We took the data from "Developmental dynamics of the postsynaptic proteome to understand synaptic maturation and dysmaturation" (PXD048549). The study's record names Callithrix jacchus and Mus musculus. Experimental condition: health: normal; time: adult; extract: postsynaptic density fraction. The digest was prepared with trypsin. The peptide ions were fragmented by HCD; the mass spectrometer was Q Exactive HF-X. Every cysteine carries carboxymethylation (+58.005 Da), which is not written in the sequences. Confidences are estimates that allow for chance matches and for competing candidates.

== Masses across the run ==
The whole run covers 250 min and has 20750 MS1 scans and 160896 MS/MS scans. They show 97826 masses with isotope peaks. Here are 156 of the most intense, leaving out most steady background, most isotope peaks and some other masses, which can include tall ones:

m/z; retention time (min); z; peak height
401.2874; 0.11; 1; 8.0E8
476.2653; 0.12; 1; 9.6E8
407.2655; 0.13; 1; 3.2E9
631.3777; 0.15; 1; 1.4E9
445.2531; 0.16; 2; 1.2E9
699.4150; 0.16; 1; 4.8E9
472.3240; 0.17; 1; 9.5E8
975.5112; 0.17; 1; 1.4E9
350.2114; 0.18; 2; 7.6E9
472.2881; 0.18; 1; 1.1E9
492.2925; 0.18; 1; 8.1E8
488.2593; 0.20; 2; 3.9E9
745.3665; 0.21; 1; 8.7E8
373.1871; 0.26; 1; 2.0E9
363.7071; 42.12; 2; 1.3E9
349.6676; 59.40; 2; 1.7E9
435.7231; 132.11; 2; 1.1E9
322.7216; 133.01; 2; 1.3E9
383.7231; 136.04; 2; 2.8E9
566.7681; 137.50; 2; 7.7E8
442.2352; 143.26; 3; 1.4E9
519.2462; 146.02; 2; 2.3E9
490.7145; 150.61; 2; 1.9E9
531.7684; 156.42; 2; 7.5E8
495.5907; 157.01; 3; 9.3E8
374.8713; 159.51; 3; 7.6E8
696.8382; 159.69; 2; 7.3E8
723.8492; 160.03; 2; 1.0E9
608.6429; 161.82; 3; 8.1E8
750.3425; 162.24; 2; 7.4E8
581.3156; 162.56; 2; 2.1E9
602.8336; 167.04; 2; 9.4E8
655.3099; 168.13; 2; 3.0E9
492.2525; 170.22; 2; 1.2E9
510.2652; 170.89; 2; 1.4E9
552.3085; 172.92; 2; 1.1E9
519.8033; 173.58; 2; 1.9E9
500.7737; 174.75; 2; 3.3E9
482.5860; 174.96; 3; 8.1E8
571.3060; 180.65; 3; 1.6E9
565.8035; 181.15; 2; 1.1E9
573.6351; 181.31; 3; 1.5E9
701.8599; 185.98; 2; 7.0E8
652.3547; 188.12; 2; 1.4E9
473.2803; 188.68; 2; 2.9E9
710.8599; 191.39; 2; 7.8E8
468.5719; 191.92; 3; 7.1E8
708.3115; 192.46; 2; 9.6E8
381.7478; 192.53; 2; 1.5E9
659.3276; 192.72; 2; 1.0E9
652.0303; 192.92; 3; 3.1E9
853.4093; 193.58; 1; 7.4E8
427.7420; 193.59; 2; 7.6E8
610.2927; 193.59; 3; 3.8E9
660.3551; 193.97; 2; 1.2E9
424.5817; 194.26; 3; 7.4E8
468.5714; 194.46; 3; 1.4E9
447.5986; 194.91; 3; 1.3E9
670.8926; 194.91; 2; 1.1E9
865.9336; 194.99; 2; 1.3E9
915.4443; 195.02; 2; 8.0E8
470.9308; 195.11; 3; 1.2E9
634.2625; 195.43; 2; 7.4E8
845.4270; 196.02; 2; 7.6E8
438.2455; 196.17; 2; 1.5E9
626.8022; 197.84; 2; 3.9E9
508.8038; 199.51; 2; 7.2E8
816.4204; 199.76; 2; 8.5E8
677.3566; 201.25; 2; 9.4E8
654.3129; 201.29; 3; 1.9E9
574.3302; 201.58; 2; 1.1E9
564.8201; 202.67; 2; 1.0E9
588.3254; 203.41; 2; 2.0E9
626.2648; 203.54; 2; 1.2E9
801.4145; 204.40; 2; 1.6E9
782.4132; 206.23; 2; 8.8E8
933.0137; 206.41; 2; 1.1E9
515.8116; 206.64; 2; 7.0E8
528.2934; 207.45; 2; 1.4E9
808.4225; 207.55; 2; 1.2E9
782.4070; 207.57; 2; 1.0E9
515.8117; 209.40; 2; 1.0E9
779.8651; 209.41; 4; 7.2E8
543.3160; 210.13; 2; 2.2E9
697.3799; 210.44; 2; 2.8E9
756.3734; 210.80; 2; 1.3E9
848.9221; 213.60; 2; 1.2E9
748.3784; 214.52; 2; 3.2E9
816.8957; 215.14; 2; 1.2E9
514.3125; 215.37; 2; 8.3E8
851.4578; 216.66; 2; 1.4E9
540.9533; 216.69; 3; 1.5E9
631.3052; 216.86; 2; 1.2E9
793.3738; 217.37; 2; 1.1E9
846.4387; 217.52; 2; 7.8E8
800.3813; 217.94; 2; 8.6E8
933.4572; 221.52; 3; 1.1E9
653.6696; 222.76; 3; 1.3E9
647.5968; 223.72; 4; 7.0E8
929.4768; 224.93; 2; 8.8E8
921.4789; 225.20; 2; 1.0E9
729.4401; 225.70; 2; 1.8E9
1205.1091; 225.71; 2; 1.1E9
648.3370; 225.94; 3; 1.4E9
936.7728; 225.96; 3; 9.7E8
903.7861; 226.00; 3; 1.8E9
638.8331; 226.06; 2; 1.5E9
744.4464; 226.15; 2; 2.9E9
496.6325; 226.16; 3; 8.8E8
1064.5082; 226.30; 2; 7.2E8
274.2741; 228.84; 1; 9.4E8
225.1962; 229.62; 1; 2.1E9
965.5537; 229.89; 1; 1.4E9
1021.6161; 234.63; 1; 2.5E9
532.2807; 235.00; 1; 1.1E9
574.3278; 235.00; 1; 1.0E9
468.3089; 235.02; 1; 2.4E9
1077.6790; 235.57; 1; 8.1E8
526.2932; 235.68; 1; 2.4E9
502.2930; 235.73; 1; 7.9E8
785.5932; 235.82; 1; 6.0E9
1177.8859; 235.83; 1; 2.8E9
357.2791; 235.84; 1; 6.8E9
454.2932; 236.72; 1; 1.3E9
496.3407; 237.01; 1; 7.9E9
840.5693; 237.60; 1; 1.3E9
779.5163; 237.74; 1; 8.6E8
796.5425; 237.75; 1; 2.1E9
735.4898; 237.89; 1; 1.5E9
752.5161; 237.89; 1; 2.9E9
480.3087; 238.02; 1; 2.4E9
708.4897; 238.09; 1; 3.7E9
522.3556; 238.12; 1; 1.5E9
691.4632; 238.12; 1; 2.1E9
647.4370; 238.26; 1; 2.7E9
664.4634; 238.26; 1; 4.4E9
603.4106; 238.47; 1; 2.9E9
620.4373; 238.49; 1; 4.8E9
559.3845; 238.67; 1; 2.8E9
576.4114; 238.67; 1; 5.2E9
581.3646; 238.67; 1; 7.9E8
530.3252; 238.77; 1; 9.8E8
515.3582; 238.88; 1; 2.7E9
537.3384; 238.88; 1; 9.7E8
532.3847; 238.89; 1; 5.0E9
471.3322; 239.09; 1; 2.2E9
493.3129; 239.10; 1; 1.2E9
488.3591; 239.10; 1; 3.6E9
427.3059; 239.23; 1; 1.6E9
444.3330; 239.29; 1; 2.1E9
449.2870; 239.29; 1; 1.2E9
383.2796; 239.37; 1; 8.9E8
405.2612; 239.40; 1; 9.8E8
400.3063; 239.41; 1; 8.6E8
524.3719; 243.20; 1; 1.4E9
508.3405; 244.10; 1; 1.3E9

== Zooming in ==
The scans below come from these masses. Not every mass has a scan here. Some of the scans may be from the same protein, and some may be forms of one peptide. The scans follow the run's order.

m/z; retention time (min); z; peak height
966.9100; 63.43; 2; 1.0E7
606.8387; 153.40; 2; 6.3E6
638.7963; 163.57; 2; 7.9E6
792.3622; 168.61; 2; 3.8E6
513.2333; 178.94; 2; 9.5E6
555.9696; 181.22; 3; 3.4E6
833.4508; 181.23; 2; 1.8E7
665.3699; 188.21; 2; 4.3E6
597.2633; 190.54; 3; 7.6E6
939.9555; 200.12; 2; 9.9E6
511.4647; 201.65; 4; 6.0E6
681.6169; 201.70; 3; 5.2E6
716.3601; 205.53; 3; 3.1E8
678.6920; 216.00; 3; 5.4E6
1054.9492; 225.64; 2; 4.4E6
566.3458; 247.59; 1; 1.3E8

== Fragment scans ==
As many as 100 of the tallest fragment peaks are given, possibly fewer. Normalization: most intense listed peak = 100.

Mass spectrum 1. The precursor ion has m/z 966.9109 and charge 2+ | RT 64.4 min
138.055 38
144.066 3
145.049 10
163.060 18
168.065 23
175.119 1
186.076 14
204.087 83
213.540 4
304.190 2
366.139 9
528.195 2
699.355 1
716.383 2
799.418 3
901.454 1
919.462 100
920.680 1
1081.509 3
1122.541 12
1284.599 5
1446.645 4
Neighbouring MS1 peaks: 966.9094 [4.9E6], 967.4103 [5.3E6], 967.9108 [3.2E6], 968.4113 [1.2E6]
Plausible peptides: none found

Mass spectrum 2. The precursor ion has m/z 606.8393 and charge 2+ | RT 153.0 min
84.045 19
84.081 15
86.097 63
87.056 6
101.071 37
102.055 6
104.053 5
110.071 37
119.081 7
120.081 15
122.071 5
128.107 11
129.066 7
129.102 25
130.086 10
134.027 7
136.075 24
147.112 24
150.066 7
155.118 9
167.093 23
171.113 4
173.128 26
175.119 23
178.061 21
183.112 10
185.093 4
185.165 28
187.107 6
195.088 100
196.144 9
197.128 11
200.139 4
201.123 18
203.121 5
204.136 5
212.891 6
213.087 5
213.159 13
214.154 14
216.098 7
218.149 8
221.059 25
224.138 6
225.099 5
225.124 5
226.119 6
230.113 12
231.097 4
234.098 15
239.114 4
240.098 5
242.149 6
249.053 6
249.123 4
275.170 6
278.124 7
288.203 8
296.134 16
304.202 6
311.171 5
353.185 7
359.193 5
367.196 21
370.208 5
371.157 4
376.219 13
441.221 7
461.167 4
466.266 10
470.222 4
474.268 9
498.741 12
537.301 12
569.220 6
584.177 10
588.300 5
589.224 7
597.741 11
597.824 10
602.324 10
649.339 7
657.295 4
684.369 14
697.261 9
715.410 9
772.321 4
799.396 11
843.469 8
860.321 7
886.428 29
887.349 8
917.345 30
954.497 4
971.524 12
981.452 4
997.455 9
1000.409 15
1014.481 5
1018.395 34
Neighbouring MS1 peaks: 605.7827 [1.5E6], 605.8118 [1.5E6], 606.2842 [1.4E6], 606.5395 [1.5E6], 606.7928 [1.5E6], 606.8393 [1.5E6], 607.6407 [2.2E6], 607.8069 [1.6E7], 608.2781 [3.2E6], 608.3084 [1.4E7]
Plausible peptides: {"QIQQLQGELR": "very high, 99%"}
Fragment assignments: y1 175.119, y2 288.203, y4 474.268, y5 602.324, y6 715.410, y7 843.469, y8 971.524, b2 242.149, b3 370.208, y8-NH3 954.497, b2-H2O 224.138, b2-NH3 225.124, b3-NH3 353.185, a1 101.071, a2 214.154, E-H2O immonium 84.045, L/I immonium 86.097, E immonium 102.055

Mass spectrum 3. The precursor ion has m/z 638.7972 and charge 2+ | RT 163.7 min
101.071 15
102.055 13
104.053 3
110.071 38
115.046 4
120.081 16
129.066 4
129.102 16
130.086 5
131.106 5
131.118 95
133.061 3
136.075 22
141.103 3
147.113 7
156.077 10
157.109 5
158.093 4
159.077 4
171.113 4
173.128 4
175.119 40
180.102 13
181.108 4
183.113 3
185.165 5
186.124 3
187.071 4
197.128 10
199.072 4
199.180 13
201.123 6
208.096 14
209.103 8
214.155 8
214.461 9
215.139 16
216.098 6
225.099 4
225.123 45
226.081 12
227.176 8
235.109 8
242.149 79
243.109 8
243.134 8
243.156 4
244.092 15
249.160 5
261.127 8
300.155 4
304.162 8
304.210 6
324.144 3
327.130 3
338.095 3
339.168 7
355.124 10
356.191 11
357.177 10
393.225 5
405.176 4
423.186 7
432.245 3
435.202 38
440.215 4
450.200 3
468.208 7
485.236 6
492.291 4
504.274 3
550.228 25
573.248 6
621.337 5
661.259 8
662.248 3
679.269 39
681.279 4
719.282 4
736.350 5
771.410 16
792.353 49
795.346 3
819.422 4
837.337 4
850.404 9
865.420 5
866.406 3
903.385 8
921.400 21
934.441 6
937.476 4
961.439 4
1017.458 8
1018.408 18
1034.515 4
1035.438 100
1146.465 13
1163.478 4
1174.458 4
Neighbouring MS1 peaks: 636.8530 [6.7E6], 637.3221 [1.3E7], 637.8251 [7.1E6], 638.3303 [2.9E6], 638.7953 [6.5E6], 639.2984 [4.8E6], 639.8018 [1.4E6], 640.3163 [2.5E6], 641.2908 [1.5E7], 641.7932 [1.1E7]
Plausible peptides: {"LQNELEDMER": "very high, 99%"}
Fragment assignments: y1 175.119, y2 304.162, y3 435.202, y4 550.228, y5 679.269, y6 792.353, y7 921.400, y8 1035.438, b2 242.149, b3 356.191, b4 485.236, y1-H2O 157.109, y1-NH3 158.093, y5-H2O 661.259, y5-NH3 662.248, y7-H2O 903.385, y8-NH3 1018.408, y9-NH3 1146.465, y9-H2O(2+) 573.248, b2-NH3 225.123, b3-NH3 339.168, b4-NH3 468.208, a2 214.155, EL-CO internal 215.139, NE-CO internal 216.098, NE-H2O internal 226.081, QN internal 243.109, EL internal 243.134, NE internal 244.092, NEL internal 357.177, Q immonium 101.071, E immonium 102.055, M immonium 104.053

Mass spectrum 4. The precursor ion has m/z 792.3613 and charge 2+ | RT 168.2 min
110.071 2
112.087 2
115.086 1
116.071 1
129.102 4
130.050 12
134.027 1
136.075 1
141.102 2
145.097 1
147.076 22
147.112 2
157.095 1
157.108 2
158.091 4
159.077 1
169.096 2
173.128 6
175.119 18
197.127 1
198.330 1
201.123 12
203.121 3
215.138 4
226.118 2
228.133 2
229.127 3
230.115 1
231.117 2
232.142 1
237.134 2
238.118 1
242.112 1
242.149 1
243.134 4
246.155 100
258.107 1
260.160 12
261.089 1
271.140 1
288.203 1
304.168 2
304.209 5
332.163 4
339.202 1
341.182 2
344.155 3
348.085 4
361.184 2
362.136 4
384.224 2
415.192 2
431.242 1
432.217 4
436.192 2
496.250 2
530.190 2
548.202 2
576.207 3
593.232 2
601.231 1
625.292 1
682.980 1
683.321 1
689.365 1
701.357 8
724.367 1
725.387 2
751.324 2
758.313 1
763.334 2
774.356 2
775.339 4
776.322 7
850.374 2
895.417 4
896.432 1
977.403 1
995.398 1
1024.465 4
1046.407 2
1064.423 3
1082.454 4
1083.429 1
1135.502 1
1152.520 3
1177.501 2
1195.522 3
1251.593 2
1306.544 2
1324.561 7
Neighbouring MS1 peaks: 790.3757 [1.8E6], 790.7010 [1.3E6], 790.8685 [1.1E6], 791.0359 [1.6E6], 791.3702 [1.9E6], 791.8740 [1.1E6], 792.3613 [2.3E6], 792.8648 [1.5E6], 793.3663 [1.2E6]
Plausible peptides: {"ELAGQHEDDSLELQ": "high, 85%"}
Fragment assignments: y1 147.076, y2 260.160, b2 243.134, b9 995.398, b11 1195.522, b12 1324.561, y1-NH3 130.050, y2-H2O 242.149, b9-H2O 977.403, b10-H2O 1064.423, b11-H2O 1177.501, b12-H2O 1306.544, a2 215.138, H immonium 110.071

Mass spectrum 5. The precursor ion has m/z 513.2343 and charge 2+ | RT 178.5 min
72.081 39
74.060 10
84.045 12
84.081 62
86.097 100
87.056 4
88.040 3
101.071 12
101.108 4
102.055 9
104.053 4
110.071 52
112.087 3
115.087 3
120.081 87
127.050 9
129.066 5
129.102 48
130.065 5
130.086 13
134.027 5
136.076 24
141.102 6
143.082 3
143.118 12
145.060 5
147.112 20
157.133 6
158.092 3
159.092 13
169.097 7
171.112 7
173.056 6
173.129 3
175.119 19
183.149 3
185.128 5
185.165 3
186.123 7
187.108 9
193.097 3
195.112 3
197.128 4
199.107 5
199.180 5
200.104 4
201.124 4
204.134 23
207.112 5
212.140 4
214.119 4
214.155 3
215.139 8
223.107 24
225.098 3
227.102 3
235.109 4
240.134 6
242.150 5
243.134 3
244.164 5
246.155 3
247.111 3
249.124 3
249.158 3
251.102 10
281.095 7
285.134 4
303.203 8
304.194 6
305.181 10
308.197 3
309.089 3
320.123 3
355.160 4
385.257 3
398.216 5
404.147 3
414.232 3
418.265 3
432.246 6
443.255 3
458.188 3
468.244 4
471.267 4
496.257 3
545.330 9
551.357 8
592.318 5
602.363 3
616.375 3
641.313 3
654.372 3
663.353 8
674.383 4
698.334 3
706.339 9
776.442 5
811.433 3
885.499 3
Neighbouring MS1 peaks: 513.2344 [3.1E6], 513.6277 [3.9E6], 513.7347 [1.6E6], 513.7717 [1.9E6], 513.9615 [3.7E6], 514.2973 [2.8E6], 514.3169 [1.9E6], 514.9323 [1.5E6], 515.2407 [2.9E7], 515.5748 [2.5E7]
Plausible peptides: {"GDFCIEVGK": "very high, 99%"}
Fragment assignments: y1 147.112, y2 204.134, y3 303.203, y4 432.246, y5 545.330, y6 706.339, b2 173.056, b3 320.123, y1-H2O 129.102, y1-NH3 130.086, y2-H2O 186.123, y2-NH3 187.108, y4-H2O 414.232, a2 145.060, CIE internal 404.147, V immonium 72.081, E-H2O immonium 84.045, K-NH3 immonium 84.081, L/I immonium 86.097, D immonium 88.040, K immonium 101.108, E immonium 102.055, F immonium 120.081

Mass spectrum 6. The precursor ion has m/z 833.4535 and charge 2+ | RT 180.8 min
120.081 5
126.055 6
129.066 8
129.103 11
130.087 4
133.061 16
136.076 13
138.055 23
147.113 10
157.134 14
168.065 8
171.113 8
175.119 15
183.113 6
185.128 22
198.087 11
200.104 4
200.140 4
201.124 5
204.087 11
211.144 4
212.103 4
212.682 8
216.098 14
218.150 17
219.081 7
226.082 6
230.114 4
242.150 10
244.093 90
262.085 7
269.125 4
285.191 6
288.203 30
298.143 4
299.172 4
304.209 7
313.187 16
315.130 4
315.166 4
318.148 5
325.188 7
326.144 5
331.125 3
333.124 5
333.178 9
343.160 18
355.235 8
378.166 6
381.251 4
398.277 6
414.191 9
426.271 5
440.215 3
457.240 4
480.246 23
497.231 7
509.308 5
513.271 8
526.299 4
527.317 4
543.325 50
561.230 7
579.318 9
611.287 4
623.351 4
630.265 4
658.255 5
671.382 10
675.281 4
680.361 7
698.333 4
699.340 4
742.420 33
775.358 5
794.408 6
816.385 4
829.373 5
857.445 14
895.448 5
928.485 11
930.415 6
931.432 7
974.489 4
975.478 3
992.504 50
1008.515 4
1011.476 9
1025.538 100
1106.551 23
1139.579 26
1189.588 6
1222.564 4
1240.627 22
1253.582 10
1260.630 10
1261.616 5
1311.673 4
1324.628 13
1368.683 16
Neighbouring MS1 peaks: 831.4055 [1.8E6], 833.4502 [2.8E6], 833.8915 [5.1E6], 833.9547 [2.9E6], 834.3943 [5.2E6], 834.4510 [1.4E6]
Plausible peptides: {"ALIGATNPADAQPGTIR": "very high, 99%"}
Fragment assignments: y1 175.119, y2 288.203, y5 543.325, y6 671.382, y7 742.420, y8 857.445, y9 928.485, y10 1025.538, y10(2+) 513.271, y11 1139.579, y12 1240.627, y13 1311.673, y14 1368.683, b2 185.128, b4 355.235, b5 426.271, b6 527.317, y5-NH3 526.299, y10-NH3 1008.515, b6-H2O 509.308, b7-H2O 623.351, b12-NH3 1106.551, b14-NH3 1260.630, a2 157.134, a5 398.277, GAT-H2O internal 212.103, GAT internal 230.114, IGA internal 242.150, DAQ internal 315.130

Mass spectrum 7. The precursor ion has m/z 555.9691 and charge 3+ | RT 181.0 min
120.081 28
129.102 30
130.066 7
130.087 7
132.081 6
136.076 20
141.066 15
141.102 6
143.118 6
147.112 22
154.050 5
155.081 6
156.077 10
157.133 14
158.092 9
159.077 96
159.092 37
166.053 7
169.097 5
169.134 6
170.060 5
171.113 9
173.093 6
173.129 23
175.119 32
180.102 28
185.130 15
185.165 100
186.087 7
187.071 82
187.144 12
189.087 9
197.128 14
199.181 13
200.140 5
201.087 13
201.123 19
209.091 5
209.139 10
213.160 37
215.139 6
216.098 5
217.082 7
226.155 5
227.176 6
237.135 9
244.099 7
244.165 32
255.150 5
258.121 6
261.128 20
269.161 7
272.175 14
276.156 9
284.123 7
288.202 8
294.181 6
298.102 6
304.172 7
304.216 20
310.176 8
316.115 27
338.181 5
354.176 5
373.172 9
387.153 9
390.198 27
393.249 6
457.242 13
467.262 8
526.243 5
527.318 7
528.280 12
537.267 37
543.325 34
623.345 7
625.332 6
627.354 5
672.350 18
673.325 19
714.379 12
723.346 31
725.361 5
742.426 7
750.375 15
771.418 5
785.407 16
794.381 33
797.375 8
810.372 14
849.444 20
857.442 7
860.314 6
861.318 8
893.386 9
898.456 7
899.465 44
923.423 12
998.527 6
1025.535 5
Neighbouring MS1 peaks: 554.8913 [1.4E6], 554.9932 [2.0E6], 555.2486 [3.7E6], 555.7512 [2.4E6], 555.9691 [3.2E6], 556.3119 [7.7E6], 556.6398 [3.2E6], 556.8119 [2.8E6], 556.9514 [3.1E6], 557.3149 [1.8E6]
Same neutral mass as scan 6, at another charge and at about the same time. Shared peaks include scan 6's b2, b6, y1, y2, y5, y7, y8 and y10.
Plausible peptides: {"ALIGATNPADAQPGTIR": "high, 90%"}
Fragment assignments: y1 175.119, y2 288.202, y5 543.325, y7 742.426, y8 857.442, y10 1025.535, b2 185.130, b6 527.318, y1-NH3 158.092, b7-H2O 623.345, a2 157.133

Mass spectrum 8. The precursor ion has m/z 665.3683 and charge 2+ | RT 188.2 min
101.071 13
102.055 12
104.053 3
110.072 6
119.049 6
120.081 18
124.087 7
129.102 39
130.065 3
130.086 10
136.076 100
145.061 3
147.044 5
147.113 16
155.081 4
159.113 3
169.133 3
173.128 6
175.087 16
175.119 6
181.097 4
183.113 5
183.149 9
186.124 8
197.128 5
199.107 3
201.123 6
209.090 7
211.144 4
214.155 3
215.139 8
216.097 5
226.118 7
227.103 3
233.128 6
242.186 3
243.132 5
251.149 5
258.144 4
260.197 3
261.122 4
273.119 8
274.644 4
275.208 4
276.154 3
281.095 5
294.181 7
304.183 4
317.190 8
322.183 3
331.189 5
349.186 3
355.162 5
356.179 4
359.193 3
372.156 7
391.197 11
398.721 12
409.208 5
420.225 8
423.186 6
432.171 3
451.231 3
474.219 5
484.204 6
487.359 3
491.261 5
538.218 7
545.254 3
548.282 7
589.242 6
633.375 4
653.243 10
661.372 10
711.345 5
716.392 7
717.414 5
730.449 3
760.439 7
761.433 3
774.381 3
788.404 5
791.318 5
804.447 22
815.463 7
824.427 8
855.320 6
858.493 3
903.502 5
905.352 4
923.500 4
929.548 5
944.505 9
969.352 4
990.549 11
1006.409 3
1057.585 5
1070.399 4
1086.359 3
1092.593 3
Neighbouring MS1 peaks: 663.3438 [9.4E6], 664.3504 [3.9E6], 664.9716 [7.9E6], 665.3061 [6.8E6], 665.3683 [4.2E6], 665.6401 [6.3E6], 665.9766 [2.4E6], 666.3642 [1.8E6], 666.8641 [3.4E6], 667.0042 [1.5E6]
Plausible peptides: {"EPISVSSEQILK": "high, 90%"}
Fragment assignments: y1 147.113, y2 260.197, y6 717.414, y7 804.447, y9 990.549, b2 227.103, y1-H2O 129.102, y1-NH3 130.086, y2-H2O 242.186, b2-H2O 209.090, b4-H2O 409.208, a1 102.055, a2 199.107, Q immonium 101.071

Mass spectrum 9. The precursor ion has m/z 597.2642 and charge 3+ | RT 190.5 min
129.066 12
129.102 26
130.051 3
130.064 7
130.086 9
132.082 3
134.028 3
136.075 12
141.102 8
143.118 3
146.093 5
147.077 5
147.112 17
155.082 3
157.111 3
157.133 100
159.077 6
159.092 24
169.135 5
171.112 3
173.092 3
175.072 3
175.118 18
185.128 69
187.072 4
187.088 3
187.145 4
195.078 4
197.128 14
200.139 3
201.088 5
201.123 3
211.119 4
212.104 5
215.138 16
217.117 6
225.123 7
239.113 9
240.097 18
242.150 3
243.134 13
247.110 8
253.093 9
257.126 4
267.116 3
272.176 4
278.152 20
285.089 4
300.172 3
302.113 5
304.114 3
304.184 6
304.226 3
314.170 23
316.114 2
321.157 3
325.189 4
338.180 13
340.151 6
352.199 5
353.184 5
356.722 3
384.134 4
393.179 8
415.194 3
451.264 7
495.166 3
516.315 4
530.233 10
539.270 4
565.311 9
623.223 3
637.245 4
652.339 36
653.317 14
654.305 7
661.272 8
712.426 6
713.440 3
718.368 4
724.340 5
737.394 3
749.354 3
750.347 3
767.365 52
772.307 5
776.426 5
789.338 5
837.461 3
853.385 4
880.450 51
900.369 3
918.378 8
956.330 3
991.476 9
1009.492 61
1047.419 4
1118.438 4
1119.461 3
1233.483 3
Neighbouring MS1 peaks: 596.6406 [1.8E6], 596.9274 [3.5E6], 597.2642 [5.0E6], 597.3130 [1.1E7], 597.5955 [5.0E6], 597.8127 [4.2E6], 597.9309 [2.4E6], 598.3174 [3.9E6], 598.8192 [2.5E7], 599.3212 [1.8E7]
Plausible peptides: {"QQLWDAEEQMHDMK selected as M+1": "very high, 99%"}
Fragment assignments: y1 147.112, y2 278.152, y3 393.179, y4 530.233, y5 661.272, y6 789.338, y7 918.378, y8 1047.419, y10 1233.483, b2 257.126, y1-H2O 129.102, y1-NH3 130.086, y6-NH3 772.307, y7-H2O 900.369, b2-H2O 239.113, b2-NH3 240.097, b3-H2O 352.199, b3-NH3 353.184, b6-H2O 724.340, b7-H2O 853.385, DAE internal 316.114, MHD internal 384.134, LWD internal 415.194, W immonium 159.092

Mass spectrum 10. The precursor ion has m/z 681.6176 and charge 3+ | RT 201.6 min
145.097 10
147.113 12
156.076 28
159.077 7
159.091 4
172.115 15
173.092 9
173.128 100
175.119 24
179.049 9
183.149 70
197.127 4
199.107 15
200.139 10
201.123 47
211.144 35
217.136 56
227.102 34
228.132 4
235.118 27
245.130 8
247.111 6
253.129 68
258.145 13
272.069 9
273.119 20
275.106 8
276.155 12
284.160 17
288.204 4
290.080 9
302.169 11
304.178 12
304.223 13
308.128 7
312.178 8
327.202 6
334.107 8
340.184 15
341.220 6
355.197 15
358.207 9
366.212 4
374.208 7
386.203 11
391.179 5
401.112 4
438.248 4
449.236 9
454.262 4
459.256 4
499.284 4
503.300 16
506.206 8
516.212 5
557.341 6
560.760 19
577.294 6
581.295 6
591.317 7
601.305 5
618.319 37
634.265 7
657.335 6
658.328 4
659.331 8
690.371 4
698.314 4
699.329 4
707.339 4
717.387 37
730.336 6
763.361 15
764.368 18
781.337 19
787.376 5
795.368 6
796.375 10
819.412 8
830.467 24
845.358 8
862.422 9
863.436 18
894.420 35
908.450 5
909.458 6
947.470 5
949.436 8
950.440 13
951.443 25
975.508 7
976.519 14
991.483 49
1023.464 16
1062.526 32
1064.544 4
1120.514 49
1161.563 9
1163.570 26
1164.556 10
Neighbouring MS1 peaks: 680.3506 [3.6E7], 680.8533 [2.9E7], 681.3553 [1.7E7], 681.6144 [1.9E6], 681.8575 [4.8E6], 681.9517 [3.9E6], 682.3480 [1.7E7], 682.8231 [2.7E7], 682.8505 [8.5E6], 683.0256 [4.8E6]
Plausible peptides: {"CQELCCELQELQHHR": "high, 90%"}
Fragment assignments: y1 175.119, y2 312.178, y3 449.236, y4 577.294, y5 690.371, y6 819.412, y7 947.470, b2 290.080, b2-H2O 272.069, b3-H2O 401.112

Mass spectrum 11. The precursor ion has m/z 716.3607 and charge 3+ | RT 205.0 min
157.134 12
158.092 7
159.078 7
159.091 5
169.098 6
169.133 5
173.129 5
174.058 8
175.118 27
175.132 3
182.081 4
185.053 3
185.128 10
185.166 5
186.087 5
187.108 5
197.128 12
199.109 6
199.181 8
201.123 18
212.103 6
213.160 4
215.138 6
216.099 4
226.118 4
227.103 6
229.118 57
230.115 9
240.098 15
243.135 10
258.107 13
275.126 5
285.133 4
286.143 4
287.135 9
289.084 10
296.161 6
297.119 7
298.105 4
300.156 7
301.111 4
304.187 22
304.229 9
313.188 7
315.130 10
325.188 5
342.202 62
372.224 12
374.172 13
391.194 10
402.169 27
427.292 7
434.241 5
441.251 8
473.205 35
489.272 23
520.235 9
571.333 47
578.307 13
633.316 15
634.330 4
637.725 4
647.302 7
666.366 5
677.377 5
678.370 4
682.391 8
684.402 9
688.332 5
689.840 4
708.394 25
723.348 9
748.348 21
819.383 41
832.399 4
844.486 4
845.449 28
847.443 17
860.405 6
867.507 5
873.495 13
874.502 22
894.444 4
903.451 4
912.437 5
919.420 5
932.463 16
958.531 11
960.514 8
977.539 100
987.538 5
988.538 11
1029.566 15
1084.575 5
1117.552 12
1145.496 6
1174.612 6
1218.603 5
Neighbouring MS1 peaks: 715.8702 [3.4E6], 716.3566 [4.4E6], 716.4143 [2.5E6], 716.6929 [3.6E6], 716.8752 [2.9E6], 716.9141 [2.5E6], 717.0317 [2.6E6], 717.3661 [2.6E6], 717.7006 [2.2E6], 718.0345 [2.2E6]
Plausible peptides: {"ALQQSNSSLTGQLADLESER": "very high, 99%"}
Fragment assignments: y1 175.118, y3 391.194, y4 520.235, y5 633.316, y6 748.348, y7 819.383, y8 932.463, y10 1117.552, y11 1218.603, b2 185.128, b3 313.188, b4 441.251, y1-NH3 158.092, y2-NH3 287.135, y3-NH3 374.172, b3-NH3 296.161, b9-NH3 912.437, a2 157.134

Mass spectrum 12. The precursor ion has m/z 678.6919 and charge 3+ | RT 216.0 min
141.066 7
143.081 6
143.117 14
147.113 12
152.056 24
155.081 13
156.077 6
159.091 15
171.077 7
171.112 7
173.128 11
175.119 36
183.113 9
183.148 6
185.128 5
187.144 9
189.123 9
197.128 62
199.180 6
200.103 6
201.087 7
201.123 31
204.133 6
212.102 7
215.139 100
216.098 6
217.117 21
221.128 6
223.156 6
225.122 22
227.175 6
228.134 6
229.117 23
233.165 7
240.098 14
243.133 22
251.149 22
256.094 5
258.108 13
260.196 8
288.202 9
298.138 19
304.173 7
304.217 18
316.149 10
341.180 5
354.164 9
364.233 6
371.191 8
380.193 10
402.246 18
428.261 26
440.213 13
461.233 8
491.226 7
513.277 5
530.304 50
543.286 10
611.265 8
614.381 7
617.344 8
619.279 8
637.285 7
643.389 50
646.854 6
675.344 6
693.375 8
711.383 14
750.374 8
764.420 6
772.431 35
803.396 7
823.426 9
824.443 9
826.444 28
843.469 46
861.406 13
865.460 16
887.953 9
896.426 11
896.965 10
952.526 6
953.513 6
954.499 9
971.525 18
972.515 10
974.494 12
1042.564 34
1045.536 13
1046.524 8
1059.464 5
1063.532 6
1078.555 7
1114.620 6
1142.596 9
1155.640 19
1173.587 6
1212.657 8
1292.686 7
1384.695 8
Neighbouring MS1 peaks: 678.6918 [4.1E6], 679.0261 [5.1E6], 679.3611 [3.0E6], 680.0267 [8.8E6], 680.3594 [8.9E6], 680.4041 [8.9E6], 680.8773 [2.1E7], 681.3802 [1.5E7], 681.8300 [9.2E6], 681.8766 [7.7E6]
Plausible peptides: {"EIEQELHLAQAEIQNLR": "very high, 99%"}
Fragment assignments: y1 175.119, y2 288.202, y3 402.246, y4 530.304, y5 643.389, y6 772.431, y7 843.469, y8 971.525, y9 1042.564, y10 1155.640, y11(2+) 646.854, b2 243.133, b7(2+) 440.213, b9 1063.532, y4-NH3 513.277, y7-NH3 826.444, y8-H2O 953.513, y8-NH3 954.499, y14-NH3(2+) 823.426, y15-NH3(2+) 887.953, b2-H2O 225.122, b3-H2O 354.164, b5-H2O 611.265, b7-H2O 861.406, b8-H2O 974.494, b9-H2O 1045.536, b9-NH3 1046.524, b10-H2O 1173.587, a2 215.139, LA internal 185.128, AQ internal 200.103, AE internal 201.087, LH-CO internal 223.156, NL internal 228.134, EQ-H2O internal 240.098, LH internal 251.149, EQ internal 258.108, LHL internal 364.233, IEQ internal 371.191, ELH internal 380.193

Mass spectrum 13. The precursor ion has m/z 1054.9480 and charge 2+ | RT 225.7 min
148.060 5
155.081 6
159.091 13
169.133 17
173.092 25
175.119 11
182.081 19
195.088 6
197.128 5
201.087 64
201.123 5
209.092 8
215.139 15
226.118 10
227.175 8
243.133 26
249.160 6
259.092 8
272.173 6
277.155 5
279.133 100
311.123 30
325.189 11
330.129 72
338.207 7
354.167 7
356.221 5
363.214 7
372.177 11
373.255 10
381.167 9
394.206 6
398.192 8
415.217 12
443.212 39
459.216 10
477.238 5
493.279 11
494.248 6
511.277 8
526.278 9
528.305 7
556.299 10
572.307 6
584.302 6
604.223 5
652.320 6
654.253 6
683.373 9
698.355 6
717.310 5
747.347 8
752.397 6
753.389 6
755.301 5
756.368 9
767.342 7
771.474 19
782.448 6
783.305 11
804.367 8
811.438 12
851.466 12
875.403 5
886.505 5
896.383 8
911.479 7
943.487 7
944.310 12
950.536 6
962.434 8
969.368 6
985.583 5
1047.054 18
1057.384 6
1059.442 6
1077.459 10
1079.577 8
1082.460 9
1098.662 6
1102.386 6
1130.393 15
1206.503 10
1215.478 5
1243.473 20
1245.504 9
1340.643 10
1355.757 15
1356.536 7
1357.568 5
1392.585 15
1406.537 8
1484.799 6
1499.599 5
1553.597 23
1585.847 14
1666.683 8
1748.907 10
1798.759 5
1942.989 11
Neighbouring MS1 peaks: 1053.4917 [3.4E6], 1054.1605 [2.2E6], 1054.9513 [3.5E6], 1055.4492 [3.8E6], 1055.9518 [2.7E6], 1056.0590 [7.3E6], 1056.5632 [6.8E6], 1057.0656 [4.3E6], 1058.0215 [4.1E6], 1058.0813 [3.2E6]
Plausible peptides: {"AEELLCWEDSAGHWLYE": "very high, 99%"}
Fragment assignments: y1 148.060, y2 311.123, y5 747.347, y6 804.367, y7 875.403, y8 962.434, y9 1077.459, y10 1206.503, y11 1392.585, y12 1553.597, y13 1666.683, b2 201.087, b3 330.129, b4 443.212, b5 556.299, b6 717.310, b13 1499.599, b15 1798.759, y9-H2O 1059.442, a2 173.092, a4 415.217, a5 528.305, EEL-H2O internal 354.167, EEL internal 372.177, GHW internal 381.167, GHWL internal 494.248, W immonium 159.091

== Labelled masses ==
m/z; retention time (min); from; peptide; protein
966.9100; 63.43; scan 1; unknown; -
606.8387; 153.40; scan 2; QIQQLQGELR; CCDC136
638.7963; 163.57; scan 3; LQNELEDMER; CCDC136
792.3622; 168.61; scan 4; ELAGQHEDDSLELQ; CCDC136
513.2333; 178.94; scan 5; GDFCIEVGK; NME3
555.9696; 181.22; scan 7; ALIGATNPADAQPGTIR; NME3
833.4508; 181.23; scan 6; ALIGATNPADAQPGTIR; NME3
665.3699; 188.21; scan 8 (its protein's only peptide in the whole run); EPISVSSEQILK; CA2 (rests on one peptide)
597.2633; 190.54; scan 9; QQLWDAEEQMHDMK selected as M+1; CCDC136
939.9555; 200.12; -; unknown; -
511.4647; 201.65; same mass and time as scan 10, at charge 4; CQELCCELQELQHHR; CCDC136
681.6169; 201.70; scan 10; CQELCCELQELQHHR; CCDC136
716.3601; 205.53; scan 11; ALQQSNSSLTGQLADLESER; CCDC136
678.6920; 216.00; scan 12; EIEQELHLAQAEIQNLR; CCDC136
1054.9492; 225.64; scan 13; AEELLCWEDSAGHWLYE; NME3
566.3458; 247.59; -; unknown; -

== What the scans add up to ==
- Scans 2, 3, 4, 9, 10, 11 and 12: 7 peptides of Coiled-coil domain containing 136 (CCDC136, A0A8I3WQU7). These scans cover residues 395-408, 428-437, 456-472, 496-505, 560-579, 620-633 and 636-650 of its 1467 residues.
- Scans 5, 6, 7 and 13: 3 peptides of Nucleoside diphosphate kinase (NME3, F7FUB6). These scans cover residues 106-131 and 153-169 of its 169 residues.